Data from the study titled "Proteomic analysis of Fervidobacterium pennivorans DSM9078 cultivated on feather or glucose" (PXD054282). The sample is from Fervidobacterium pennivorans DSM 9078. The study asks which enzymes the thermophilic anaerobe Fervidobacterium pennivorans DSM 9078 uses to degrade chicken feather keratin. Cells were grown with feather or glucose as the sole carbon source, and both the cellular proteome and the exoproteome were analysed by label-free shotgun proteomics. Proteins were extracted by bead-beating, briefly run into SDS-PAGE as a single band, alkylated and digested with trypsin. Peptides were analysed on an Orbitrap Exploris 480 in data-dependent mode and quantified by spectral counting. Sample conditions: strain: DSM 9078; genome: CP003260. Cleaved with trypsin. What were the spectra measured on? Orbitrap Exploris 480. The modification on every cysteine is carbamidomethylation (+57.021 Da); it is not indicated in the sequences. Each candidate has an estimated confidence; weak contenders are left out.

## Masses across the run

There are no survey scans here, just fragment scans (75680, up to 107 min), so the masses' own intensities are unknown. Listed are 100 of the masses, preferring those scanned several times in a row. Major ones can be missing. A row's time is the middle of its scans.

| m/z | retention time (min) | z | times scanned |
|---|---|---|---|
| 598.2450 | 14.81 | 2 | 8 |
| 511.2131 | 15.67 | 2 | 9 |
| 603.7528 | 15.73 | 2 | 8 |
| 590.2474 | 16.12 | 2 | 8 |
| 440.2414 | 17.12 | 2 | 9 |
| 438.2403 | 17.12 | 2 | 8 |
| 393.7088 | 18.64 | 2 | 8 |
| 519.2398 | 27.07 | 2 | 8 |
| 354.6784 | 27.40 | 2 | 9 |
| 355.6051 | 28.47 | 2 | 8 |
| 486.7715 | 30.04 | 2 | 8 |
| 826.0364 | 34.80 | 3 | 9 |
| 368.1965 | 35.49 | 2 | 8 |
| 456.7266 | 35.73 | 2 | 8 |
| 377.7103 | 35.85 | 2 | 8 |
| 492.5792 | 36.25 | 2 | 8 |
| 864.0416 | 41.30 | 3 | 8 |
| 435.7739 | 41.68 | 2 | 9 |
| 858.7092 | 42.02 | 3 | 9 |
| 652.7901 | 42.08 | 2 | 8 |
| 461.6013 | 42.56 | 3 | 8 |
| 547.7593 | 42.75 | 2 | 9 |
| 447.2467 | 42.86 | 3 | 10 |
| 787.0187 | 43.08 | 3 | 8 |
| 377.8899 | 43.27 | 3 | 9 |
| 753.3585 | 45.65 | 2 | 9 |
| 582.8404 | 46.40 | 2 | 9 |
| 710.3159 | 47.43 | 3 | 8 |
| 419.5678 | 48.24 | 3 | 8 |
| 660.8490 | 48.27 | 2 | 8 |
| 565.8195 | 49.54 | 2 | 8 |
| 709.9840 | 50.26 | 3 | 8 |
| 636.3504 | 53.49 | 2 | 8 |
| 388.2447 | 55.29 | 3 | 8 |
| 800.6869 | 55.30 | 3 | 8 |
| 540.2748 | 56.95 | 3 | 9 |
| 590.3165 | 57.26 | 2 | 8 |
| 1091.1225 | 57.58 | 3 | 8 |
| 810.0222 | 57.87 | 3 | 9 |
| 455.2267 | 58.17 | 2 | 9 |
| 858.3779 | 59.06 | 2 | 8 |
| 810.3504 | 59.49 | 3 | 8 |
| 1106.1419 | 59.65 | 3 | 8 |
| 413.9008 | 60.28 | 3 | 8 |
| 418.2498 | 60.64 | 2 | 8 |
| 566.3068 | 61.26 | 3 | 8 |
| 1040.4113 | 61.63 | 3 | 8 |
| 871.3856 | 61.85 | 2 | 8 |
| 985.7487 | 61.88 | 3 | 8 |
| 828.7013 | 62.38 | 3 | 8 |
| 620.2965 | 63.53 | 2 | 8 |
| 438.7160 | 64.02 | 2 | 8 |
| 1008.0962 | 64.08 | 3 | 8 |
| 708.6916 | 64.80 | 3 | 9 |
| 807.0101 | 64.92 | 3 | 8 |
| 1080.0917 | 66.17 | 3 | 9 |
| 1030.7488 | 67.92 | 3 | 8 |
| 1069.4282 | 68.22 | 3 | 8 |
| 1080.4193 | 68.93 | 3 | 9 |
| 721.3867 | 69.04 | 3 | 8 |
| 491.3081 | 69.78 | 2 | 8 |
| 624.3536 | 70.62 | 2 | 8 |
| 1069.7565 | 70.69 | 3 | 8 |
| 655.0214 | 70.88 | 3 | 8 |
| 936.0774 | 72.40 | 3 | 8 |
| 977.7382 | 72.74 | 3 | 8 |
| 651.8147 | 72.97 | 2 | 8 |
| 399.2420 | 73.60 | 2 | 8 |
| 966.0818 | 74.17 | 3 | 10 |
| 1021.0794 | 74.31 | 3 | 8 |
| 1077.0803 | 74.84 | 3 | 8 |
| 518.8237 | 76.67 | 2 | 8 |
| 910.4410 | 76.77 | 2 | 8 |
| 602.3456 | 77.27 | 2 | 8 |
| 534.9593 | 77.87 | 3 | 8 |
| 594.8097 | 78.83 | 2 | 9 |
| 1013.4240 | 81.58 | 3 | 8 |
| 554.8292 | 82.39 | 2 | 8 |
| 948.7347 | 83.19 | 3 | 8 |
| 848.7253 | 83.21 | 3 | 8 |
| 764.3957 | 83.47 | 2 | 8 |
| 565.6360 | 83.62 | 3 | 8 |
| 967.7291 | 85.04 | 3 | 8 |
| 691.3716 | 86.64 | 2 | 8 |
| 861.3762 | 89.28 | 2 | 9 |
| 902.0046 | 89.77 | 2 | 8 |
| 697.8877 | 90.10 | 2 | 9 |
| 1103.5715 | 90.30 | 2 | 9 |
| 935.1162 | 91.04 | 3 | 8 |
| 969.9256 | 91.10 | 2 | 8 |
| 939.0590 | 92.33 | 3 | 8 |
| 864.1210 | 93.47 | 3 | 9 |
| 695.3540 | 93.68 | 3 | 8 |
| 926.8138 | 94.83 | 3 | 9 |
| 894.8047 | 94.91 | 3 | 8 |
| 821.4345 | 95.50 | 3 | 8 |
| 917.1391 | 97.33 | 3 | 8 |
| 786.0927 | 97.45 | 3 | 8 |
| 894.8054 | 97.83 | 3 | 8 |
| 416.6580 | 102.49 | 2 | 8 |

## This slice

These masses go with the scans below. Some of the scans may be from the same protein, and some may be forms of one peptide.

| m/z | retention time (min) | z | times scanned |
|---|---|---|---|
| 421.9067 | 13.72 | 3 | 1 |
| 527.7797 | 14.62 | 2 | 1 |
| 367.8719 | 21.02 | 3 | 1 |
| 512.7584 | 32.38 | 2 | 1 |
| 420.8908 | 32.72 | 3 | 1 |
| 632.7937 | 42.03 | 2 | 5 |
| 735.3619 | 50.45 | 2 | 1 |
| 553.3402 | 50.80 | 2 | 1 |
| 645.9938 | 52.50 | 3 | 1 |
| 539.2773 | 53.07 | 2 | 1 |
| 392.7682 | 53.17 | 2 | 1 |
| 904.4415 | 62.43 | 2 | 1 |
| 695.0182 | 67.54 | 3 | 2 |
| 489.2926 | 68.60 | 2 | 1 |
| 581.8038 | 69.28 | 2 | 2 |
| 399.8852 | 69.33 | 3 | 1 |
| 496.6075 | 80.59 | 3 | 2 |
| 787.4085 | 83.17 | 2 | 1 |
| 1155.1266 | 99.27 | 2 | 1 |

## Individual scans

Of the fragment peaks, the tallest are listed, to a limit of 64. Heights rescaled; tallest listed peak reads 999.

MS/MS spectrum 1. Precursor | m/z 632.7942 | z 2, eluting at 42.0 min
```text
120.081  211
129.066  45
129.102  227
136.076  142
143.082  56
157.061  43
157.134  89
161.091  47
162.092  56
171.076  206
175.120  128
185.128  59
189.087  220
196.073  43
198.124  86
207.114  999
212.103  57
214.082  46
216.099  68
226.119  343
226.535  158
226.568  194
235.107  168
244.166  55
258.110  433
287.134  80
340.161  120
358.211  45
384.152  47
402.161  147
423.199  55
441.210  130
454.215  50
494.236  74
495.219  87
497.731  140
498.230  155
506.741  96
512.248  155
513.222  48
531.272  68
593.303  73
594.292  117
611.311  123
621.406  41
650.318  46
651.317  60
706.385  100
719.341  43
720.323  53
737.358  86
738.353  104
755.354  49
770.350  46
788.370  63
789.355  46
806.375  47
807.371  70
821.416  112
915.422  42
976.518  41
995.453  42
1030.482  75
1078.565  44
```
Fragment annotation: none
Sequences that fit: unassigned

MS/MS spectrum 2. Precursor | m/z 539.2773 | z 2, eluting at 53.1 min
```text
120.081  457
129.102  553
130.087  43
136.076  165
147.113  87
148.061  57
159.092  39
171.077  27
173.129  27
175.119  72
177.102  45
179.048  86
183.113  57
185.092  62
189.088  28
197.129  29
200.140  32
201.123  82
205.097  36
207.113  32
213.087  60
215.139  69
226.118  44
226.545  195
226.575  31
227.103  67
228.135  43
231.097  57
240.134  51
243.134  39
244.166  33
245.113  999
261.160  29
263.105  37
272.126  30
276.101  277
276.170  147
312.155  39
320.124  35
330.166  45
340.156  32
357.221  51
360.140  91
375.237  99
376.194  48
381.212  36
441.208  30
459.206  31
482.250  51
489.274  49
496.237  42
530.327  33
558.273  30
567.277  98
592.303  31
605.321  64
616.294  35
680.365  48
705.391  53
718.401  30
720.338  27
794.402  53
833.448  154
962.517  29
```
Fragment annotation: 245.113 = y2 | 120.081 = imm. F | 833.448 = b7 | 276.170 = b2 | 375.237 = b3 | 360.140 = y3 | 227.103 = y2-18 | 605.321 = b5 | 148.061 = y1 | 357.221 = b3-18 | 330.166 = int. VTE | 312.155 = int. VTE-18 | 459.206 = int. TEID | 718.401 = b6
Sequences that fit:
1. FKVTEIDPE, confident, 99%

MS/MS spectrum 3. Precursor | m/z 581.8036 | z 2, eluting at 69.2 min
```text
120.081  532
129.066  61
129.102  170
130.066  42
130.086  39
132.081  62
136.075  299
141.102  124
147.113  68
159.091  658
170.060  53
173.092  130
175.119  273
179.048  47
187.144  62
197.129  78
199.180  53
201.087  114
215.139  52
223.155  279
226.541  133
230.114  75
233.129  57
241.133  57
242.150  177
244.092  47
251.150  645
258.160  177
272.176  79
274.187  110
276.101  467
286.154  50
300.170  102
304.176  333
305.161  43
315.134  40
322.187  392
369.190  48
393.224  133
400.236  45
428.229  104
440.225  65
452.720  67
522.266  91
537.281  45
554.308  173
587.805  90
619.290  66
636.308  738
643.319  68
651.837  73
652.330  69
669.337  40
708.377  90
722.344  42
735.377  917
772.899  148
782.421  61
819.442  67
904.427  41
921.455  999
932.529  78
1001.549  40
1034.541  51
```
Fragment annotation: 921.455 = y7 | 735.377 = y6 | 636.308 = y5 | 159.091 = imm. W | 120.081 = imm. F | 322.187 = y2 | 304.176 = y2-18 | 175.119 = y1 | 242.150 = b3 | 258.160 = int. WV-28 | 393.224 = y3 | 173.092 = int. EA-28 | 201.087 = int. EA | 428.229 = b4 | 300.170 = int. IW | 522.266 = y4 | 272.176 = int. IW-28 | 452.720 = y7-17^2 | 129.066 = b2 | 1034.541 = y8 | 286.154 = int. WV | 244.092 = int. NE | 400.236 = a4 | 305.161 = y2-17 | 904.427 = y7-17
Sequences that fit:
1. GAIWVNEAFR, confident, 99%

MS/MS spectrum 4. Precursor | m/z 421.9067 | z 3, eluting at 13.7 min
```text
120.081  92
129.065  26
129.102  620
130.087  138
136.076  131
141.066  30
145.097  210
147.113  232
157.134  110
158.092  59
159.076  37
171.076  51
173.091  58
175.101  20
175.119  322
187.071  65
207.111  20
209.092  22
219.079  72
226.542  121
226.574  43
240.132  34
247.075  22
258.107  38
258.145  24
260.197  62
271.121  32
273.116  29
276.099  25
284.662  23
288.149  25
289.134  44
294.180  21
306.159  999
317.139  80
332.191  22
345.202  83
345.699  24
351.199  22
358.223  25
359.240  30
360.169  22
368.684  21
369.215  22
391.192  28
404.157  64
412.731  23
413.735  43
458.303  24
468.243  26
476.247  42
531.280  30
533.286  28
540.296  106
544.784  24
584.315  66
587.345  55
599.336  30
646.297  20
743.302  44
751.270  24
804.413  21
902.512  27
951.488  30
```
Fragment annotation: 129.102 = b2^2 | 175.119 = y1 | 136.076 = imm. Y | 158.092 = y1-17 | 587.345 = y5 | 359.240 = y3 | 294.180 = y5^2
Sequences that fit:
1. KKYEQEVALR, possible, 50%
2. something unlisted, possible, 50%

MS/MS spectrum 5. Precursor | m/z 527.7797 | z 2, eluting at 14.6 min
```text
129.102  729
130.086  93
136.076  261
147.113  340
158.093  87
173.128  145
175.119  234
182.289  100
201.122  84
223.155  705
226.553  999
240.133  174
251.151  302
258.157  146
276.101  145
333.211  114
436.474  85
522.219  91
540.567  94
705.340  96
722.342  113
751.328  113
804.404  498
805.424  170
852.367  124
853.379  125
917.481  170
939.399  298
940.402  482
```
Fragment annotation: 129.102 = y1-18 | 223.155 = a2 | 804.404 = y7 | 147.113 = y1 | 251.151 = b2 | 240.133 = b4^2 | 917.481 = y8 | 333.211 = y3 | 722.342 = b6 | 705.340 = y6 | 130.086 = y1-17
Sequences that fit:
1. HIVENESVK, confident, 99%

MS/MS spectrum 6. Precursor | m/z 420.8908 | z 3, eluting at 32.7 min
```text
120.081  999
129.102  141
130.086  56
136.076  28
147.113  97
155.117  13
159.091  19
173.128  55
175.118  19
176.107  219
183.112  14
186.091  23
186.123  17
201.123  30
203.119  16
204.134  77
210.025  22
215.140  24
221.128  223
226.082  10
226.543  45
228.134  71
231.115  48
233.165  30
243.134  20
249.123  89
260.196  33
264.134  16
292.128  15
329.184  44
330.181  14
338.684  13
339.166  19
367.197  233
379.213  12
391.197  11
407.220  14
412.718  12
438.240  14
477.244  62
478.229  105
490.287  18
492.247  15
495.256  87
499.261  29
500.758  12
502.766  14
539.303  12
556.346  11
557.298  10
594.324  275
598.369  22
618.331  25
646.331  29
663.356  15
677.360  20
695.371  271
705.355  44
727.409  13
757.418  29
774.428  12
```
Fragment annotation: 120.081 = imm. F | 129.102 = y1-18 | 147.113 = y1 | 130.086 = y1-17 | 260.196 = y2 | 233.165 = a2 | 757.418 = y6 | 492.247 = y8-17^2 | 379.213 = y6^2 | 500.758 = y8^2 | 557.298 = y9^2
Sequences that fit:
1. FLENPDREIK, likely, 70%
2. something unlisted, unlikely, 30%

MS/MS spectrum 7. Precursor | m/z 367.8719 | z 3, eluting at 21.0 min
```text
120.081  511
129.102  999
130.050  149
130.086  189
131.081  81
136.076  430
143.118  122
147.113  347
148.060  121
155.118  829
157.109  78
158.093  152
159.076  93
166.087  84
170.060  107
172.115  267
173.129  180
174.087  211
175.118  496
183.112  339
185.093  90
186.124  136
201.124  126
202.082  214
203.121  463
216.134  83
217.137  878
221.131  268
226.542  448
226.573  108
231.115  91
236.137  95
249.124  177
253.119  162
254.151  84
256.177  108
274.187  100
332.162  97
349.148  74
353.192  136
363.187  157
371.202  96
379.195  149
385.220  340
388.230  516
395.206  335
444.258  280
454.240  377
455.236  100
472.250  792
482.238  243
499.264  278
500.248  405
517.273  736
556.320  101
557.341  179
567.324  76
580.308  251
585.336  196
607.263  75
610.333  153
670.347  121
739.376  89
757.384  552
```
Fragment annotation: 472.250 = b4 | 517.273 = y4 | 388.230 = y3 | 120.081 = b2-17^2 | 175.118 = y1 | 500.248 = y4-17 | 454.240 = b4-18 | 385.220 = b3 | 444.258 = a4 | 499.264 = y4-18 | 585.336 = b5 | 557.341 = a5 | 158.093 = y1-17 | 256.177 = b2 | 274.187 = y2 | 371.202 = y3-17 | 157.109 = y1-18 | 567.324 = b5-18
Sequences that fit:
1. RVESLENVR, confident, 99%

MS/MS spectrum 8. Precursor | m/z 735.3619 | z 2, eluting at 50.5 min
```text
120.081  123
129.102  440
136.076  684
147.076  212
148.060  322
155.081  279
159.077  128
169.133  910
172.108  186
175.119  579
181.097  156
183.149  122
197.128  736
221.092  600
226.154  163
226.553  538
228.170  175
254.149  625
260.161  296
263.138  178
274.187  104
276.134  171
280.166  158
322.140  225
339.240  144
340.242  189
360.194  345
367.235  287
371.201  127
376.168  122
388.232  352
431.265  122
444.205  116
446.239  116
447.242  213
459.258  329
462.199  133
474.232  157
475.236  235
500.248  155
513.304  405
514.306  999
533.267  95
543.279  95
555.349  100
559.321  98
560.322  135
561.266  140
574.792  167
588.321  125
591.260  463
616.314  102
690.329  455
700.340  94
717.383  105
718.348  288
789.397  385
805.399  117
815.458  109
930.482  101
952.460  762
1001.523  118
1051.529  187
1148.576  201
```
Fragment annotation: 952.460 = y8 | 136.076 = imm. Y | 221.092 = b2 | 591.260 = y5 | 690.329 = y6 | 789.397 = y7 | 360.194 = int. PVY | 459.258 = int. PVYV | 148.060 = y1 | 322.140 = b3 | 1148.576 = y10 | 1051.529 = y9 | 574.792 = y10^2 | 500.248 = b5-18 | 444.205 = int. KEDA | 616.314 = y11-18^2
Sequences that fit:
1. YGTPVYVVKEDAE, confident, 99%

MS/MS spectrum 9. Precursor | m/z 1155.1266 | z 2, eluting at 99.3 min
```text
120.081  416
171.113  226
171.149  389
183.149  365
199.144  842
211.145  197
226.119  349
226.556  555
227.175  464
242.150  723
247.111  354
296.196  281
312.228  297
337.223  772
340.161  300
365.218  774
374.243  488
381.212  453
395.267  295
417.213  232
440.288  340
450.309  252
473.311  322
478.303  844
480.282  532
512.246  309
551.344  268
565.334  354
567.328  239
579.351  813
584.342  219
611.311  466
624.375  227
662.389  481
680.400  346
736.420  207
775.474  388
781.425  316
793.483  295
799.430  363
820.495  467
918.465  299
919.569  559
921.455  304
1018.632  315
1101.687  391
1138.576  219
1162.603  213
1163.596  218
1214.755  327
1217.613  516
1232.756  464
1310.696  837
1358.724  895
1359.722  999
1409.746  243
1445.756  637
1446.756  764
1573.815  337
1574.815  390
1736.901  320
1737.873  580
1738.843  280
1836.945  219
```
Fragment annotation: 1359.722 = y12+i | 1358.724 = y12 | 1446.756 = y13+i | 1445.756 = y13 | 374.243 = b3 | 227.175 = b2 | 120.081 = imm. F | 1574.815 = y14+i | 1573.815 = y14 | 473.311 = b4 | 921.455 = y7 | 918.465 = y16^2 | 1162.603 = y10
Sequences that fit:
1. LLFVVYQSPVGAIWVNEAFR as its M+1 isotope, likely, 80%
2. LLFVVYQ(deam)SPVGAIWVNEAFR, unlikely, 10%
Deamidation and a 13C precursor both add about 1 Da.

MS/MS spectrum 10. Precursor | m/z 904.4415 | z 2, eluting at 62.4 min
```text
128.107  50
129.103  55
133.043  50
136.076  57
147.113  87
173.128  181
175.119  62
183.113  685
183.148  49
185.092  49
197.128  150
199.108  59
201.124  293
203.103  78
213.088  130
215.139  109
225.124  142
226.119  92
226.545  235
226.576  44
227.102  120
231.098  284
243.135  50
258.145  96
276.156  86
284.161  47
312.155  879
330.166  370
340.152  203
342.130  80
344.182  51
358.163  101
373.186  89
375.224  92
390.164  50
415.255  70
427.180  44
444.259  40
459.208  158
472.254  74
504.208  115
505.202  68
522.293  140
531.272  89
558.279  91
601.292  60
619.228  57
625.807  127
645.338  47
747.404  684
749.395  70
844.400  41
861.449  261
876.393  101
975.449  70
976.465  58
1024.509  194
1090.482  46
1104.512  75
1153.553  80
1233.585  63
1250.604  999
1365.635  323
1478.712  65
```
Fragment annotation: 1250.604 = y10 | 312.155 = b3-18 | 183.113 = b2-18 | 747.404 = y6 | 330.166 = b3 | 1365.635 = y11 | 201.124 = b2 | 231.098 = int. TE | 861.449 = y7 | 340.152 = int. EID-18 | 1024.509 = y8 | 173.128 = a2 | 459.208 = int. TEID | 225.124 = int. EI-18 | 522.293 = y4 | 213.088 = int. DP | 625.807 = y10^2 | 227.102 = int. PE | 504.208 = int. PEYN | 215.139 = int. EI-28 | 358.163 = int. EID | 258.145 = y2-18 | 375.224 = y3 | 226.119 = int. PQ | 558.279 = b5 | 373.186 = int. PQF | 147.113 = y1 | 276.156 = y2 | 342.130 = int. DPE | 1153.553 = y9 | 203.103 = int. TE-28 | 472.254 = int. PQFV | 1478.712 = y12 | 1233.585 = y10-17 | 199.108 = int. PE-28 | 136.076 = imm. Y | 129.103 = y1-18 | 344.182 = int. TEI | 390.164 = int. PEY | 243.135 = int. EI | 185.092 = int. DP-28
Sequences that fit:
1. VTEIDPEYNPQFVEK, confident, 99%

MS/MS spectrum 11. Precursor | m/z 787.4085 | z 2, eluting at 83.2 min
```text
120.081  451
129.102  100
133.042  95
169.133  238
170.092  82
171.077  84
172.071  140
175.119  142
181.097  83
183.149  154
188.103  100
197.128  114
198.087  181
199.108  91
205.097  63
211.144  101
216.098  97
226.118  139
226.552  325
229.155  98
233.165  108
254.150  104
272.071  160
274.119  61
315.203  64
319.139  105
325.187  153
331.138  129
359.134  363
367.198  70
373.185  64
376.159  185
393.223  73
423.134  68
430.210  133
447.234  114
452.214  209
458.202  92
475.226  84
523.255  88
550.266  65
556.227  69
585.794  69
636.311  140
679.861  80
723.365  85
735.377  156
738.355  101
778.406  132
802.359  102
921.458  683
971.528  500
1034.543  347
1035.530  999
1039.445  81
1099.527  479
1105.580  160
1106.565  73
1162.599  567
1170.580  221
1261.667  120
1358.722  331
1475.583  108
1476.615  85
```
Compared with scan 3, the neutral mass is about 411.21 Da heavier. The peaks in common include scan 3's y1, y3, y5, y6, y7 and y8.
Fragment annotation: 1035.530 = b10-17 | 921.458 = y7 | 1162.599 = y10 | 120.081 = imm. F | 1034.543 = y8 | 1358.722 = y12 | 169.133 = int. PV-28 | 452.214 = b5-17 | 198.087 = b2-18 | 1105.580 = y9 | 735.377 = y6 | 325.187 = int. PVGA | 175.119 = y1 | 636.311 = y5 | 778.406 = precursor-18^2 | 1261.667 = y11 | 197.128 = int. PV | 254.150 = int. PVG | 188.103 = a2 | 216.098 = b2 | 523.255 = b6-17 | 679.861 = y12^2 | 393.223 = y3
Sequences that fit:
1. QSPVGAIWVNEAFR, confident, 99%

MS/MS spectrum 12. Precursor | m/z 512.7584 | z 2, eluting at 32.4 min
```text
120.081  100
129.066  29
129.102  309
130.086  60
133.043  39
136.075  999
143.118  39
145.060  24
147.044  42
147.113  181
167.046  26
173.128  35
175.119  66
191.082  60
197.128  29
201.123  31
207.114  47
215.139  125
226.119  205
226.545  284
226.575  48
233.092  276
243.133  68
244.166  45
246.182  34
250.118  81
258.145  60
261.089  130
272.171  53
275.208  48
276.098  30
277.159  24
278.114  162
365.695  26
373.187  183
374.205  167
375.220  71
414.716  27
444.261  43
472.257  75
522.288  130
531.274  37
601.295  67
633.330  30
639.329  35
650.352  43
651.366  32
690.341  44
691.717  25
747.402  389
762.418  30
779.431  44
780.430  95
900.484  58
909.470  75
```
Relative to scan 10, this peptide measures about 783.37 Da lighter. Recurring here: scan 10's y1, y3, y4 and y6.
Fragment annotation: 136.075 = imm. Y | 747.402 = y6 | 129.102 = y1-18 | 226.119 = int. PQ | 373.187 = int. PQF | 147.113 = y1 | 374.205 = y6^2 | 278.114 = b2 | 261.089 = b2-17 | 522.288 = y4 | 120.081 = imm. F | 250.118 = a2 | 472.257 = int. PQFV | 375.220 = y3 | 601.295 = int. PQFVE | 130.086 = y1-17 | 258.145 = y2-18 | 650.352 = y5 | 633.330 = y5-17 | 365.695 = y6-17^2
Sequences that fit:
1. YNPQFVEK, confident, 99%

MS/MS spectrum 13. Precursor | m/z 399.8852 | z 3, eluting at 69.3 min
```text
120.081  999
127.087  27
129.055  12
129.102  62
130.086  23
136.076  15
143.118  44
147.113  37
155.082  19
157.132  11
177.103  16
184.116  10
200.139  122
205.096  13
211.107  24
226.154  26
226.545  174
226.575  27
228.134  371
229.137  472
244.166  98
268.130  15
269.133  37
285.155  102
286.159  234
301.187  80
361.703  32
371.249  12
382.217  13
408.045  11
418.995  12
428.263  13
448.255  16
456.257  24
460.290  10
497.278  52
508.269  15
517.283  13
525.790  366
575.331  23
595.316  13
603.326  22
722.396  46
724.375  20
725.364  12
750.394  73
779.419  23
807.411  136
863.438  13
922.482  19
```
Fragment annotation: 120.081 = imm. F | 525.790 = y9^2 | 244.166 = y2 | 301.187 = y3 | 750.394 = b6 | 129.102 = y1-18 | 497.278 = y8^2 | 722.396 = a6 | 147.113 = y1 | 127.087 = int. GP-28 | 226.154 = y2-18 | 456.257 = int. GLRE | 130.086 = y1-17 | 575.331 = a5 | 603.326 = b5 | 155.082 = int. GP | 448.255 = y4 | 177.103 = a2 | 863.438 = y7-17 | 205.096 = b2
Sequences that fit:
1. FGLREFFGPK, confident, 99%

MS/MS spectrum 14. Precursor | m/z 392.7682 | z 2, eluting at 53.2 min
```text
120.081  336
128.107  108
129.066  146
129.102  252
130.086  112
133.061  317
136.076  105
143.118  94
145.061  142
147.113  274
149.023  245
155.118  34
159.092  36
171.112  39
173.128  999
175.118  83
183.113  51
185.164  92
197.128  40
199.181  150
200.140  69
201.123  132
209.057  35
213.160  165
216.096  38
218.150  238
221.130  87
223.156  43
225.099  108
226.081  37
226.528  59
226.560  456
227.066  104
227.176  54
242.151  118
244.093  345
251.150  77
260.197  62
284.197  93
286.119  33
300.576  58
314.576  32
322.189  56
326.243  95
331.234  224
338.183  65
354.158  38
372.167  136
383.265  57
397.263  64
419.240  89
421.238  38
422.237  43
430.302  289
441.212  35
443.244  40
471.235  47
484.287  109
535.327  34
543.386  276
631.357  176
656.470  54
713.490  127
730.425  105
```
Fragment annotation: 430.302 = y4 | 543.386 = y5 | 147.113 = y1 | 129.102 = y1-18 | 242.151 = b2 | 130.086 = y1-17 | 260.197 = y2 | 656.470 = y6
Sequences that fit:
1. QLLGLIK, probable, 90%

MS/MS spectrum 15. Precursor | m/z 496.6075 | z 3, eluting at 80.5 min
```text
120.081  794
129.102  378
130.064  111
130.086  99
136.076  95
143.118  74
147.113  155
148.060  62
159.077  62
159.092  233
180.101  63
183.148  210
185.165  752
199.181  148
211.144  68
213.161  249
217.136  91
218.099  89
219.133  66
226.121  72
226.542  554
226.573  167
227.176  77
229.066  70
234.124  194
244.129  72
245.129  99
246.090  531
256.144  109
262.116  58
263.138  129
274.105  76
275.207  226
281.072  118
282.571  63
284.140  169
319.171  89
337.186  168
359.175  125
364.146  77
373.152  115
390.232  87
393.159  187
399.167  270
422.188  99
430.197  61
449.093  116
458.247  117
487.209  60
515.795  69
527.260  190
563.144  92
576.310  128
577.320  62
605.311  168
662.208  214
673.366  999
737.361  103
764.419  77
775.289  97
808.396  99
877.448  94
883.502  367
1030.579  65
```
Fragment annotation: 673.366 = y5 | 120.081 = imm. F | 185.165 = a2 | 246.090 = int. MN | 129.102 = y1-18 | 883.502 = y7 | 399.167 = int. PWD | 213.161 = b2 | 159.092 = imm. W | 275.207 = y2 | 183.148 = int. PI-28 | 234.124 = int. NF-28 | 527.260 = int. PWDK | 393.159 = int. MNF | 284.140 = int. PW | 605.311 = b5 | 337.186 = y5^2 | 147.113 = y1 | 576.310 = y4 | 359.175 = int. IMN | 458.247 = b4 | 256.144 = int. PW-28 | 130.086 = y1-17 | 245.129 = int. FP | 390.232 = y3 | 244.129 = int. DK | 515.795 = y8^2 | 211.144 = int. PI | 1030.579 = y8 | 577.320 = a5 | 262.116 = int. NF
Sequences that fit:
1. VIMNFPIPWDKK, confident, 99%

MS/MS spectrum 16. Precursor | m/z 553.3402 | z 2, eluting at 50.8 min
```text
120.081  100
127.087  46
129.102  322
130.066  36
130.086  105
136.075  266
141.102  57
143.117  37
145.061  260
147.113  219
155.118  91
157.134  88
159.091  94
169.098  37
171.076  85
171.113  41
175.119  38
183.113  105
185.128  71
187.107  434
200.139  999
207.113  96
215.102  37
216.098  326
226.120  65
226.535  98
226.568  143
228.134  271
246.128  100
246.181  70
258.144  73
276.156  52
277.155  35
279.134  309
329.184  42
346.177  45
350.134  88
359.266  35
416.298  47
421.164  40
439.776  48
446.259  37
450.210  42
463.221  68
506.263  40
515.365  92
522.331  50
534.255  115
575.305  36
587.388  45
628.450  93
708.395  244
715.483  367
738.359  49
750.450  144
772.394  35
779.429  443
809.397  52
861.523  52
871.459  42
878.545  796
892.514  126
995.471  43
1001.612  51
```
Fragment annotation: 200.139 = a2 | 878.545 = y7 | 715.483 = y6 | 129.102 = y1-18 | 228.134 = b2 | 136.075 = imm. Y | 147.113 = y1 | 130.086 = y1-17 | 628.450 = y5 | 515.365 = y4 | 861.523 = y7-17 | 439.776 = y7^2 | 416.298 = y3
Sequences that fit:
1. NIYSLVIRK, confident, 99%

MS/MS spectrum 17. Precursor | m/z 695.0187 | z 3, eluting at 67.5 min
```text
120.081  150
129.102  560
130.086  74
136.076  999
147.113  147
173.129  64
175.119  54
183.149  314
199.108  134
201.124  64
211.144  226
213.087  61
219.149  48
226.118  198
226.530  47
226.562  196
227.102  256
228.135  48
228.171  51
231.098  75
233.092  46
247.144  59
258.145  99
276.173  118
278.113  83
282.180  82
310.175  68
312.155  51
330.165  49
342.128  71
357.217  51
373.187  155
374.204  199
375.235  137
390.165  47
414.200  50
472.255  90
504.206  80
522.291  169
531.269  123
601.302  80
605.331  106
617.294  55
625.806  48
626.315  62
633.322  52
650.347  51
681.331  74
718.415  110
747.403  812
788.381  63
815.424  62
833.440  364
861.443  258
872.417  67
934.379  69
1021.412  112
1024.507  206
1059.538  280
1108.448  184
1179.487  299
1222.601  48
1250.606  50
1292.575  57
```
Relative to scan 10, the neutral mass is about 275.17 Da heavier. The peaks in common include that scan's y1, y4, y6, y7, y8, y10 and y10^2. Moved by the same mass: scan 10's b3 to 605.331 (b5 here), b5 to 833.440 (b7 here).
Fragment annotation: 136.076 = imm. Y | 747.403 = y6 | 129.102 = y1-18 | 833.440 = b7 | 1059.538 = b9 | 861.443 = y7 | 227.102 = int. PE | 1024.507 = y8 | 374.204 = y6^2 | 226.118 = int. PQ | 522.291 = y4 | 373.187 = int. PQF | 120.081 = imm. F | 147.113 = y1 | 375.235 = b3 | 199.108 = int. PE-28 | 276.173 = b2 | 718.415 = b6 | 605.331 = b5 | 258.145 = y2-18 | 472.255 = int. PQFV | 278.113 = int. YN | 504.206 = int. PEYN | 231.098 = int. TE | 130.086 = y1-17 | 342.128 = int. DPE | 201.124 = int. VT | 173.129 = int. VT-28 | 815.424 = b7-18 | 213.087 = int. DP | 247.144 = int. FV | 617.294 = y10-17^2 | 633.322 = y5-17 | 650.347 = y5 | 228.171 = int. KV | 312.155 = int. VTE-18 | 357.217 = y3-18 | 1250.606 = y10 | 330.165 = int. VTE | 625.806 = y10^2 | 219.149 = int. FV-28 | 1222.601 = b10 | 390.165 = int. PEY
Sequences that fit:
1. FKVTEIDPEYNPQFVEK, confident, 99%

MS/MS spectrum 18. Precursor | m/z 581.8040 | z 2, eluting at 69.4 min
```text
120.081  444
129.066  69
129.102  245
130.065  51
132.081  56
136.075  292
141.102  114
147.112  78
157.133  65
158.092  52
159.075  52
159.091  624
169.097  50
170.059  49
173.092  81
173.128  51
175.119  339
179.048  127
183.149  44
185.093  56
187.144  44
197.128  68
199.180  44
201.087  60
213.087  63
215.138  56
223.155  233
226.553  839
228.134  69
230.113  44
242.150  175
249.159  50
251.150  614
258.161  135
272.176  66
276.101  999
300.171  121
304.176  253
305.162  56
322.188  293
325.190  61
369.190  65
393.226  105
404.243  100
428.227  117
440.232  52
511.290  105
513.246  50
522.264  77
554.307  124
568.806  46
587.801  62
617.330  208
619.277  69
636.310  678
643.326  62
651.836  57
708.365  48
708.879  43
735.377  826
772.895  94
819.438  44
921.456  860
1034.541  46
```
The same precursor as scan 3 and at about the same time. The peaks in common include that scan's y1, y2, y3, y4, y5, y6, y7 and y8.
Fragment annotation: 921.456 = y7 | 735.377 = y6 | 636.310 = y5 | 159.091 = imm. W | 120.081 = imm. F | 175.119 = y1 | 322.188 = y2 | 304.176 = y2-18 | 242.150 = b3 | 300.171 = int. IW | 428.227 = b4 | 393.226 = y3 | 173.092 = int. EA-28 | 522.264 = y4 | 129.066 = b2 | 619.277 = y5-17 | 272.176 = int. IW-28 | 201.087 = int. EA | 305.162 = y2-17 | 158.092 = y1-17 | 1034.541 = y8
Sequences that fit:
1. GAIWVNEAFR, confident, 99%

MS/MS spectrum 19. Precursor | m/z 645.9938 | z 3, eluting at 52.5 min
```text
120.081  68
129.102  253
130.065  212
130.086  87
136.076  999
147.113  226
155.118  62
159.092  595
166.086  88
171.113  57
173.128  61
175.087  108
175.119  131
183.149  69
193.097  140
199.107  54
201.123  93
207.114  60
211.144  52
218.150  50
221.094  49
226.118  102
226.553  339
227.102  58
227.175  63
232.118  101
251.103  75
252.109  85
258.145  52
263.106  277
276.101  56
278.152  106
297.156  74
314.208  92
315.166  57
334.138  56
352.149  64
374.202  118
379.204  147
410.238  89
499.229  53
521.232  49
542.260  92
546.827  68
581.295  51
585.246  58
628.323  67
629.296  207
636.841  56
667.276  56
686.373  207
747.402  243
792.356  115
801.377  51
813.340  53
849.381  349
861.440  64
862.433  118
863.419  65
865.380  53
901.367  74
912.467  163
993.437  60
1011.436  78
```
Compared with scan 10, the neutral mass is about 128.09 Da heavier. Shared peaks include that scan's y1, y6 and y7. Moved by the same mass: scan 10's b5 to 686.373 (b6 here).
Fragment annotation: 136.076 = imm. Y | 129.102 = y1-18 | 747.402 = y6 | 147.113 = y1 | 686.373 = b6 | 912.467 = b8 | 374.202 = y6^2 | 130.086 = y1-17 | 120.081 = imm. F | 861.440 = y7 | 258.145 = y2-18 | 211.144 = b2-17
Sequences that fit:
1. KVTEIDPEYNPQFVEK, probable, 90%

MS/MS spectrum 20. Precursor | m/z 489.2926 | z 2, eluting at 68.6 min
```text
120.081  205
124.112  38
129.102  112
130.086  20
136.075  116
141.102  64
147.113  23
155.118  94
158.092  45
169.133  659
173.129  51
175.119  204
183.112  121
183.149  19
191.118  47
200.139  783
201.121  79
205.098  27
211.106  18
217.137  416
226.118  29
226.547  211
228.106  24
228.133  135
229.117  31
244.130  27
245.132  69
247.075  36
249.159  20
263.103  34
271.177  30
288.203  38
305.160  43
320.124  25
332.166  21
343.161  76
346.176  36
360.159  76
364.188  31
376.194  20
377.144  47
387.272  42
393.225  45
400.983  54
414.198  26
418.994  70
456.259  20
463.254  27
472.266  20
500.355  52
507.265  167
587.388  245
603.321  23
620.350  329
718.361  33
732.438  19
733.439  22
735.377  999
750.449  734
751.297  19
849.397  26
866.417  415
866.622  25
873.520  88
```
Compared with scan 16, the neutral mass is about 128.10 Da lighter. Shared peaks include that scan's b2. Shifted by that mass: scan 16's y3 to 288.203 (y2 here), y4 to 387.272 (y3 here), y5 to 500.355 (y4 here), y6 to 587.388 (y5 here), y7 to 750.449 (y6 here).
Fragment annotation: 200.139 = a2 | 750.449 = y6 | 587.388 = y5 | 175.119 = y1 | 228.133 = b2 | 136.075 = imm. Y | 500.355 = y4 | 158.092 = y1-17 | 387.272 = y3 | 288.203 = y2 | 346.176 = int. IYS-18 | 364.188 = int. IYS | 271.177 = y2-17 | 463.254 = int. YSLV | 732.438 = y6-18 | 211.106 = b2-17
Sequences that fit:
1. NIYSLVIR, confident, 99%
Likely also present: LMDLNAFR (2+, m/z 490.25): 245.132 = b2 | 360.159 = b3 | 393.225 = y3 | 507.265 = y4 | 620.350 = y5 | 735.377 = y6 | 866.417 = y7

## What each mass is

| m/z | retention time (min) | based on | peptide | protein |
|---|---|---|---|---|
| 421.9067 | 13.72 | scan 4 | KKYEQEVALR (only a guess) | - |
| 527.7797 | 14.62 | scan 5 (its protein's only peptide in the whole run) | HIVENESVK | Multidrug-efflux transporter (H9UA33) (rests on one peptide) |
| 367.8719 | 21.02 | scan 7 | RVESLENVR | trmB |
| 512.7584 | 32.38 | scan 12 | YNPQFVEK | Uncharacterized protein involved in the oxidation of intracellular sulfur (H9UBQ1) |
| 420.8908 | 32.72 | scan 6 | FLENPDREIK (uncertain) | trmB, if the peptide is right |
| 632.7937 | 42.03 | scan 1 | not assigned | - |
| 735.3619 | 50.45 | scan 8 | YGTPVYVVKEDAE | Uncharacterized protein involved in the oxidation of intracellular sulfur (H9UBQ1) |
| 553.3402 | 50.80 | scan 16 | NIYSLVIRK | trmB |
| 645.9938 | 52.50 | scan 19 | KVTEIDPEYNPQFVEK | Uncharacterized protein involved in the oxidation of intracellular sulfur (H9UBQ1) |
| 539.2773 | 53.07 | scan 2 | FKVTEIDPE | Uncharacterized protein involved in the oxidation of intracellular sulfur (H9UBQ1) |
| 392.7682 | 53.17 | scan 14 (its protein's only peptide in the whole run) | QLLGLIK | Tetratricopeptide repeat protein (A0A7V4NDY8) (rests on one peptide) |
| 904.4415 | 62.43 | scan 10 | VTEIDPEYNPQFVEK | Uncharacterized protein involved in the oxidation of intracellular sulfur (H9UBQ1) |
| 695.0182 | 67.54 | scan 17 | FKVTEIDPEYNPQFVEK | Uncharacterized protein involved in the oxidation of intracellular sulfur (H9UBQ1) |
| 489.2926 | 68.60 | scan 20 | NIYSLVIR | trmB |
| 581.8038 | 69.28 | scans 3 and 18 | GAIWVNEAFR | Uncharacterized protein involved in the oxidation of intracellular sulfur (H9UBQ1) |
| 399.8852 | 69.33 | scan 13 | FGLREFFGPK | trmB |
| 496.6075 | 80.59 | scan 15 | VIMNFPIPWDKK | trmB |
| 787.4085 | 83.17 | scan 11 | QSPVGAIWVNEAFR | Uncharacterized protein involved in the oxidation of intracellular sulfur (H9UBQ1) |
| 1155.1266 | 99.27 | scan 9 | LLFVVYQSPVGAIWVNEAFR as its M+1 isotope (uncertain) | Uncharacterized protein involved in the oxidation of intracellular sulfur (H9UBQ1) |

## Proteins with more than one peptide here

- Scans 2, 3, 8, 9, 10, 11, 12, 17, 18 and 19: 9 peptides of Uncharacterized protein involved in the oxidation of intracellular sulfur (Ferpe_0828, H9UBQ1). These scans cover residues 8-27, 75-87 and 89-105 of its 121 residues.
- Scans 7, 13, 15, 16 and 20: 5 peptides of tRNA (guanine-N(7)-)-methyltransferase (trmB, H9UCX0). These scans cover residues 76-84, 92-101, 106-117 and 192-200 of its 321 residues. Scan 6 may belong here too.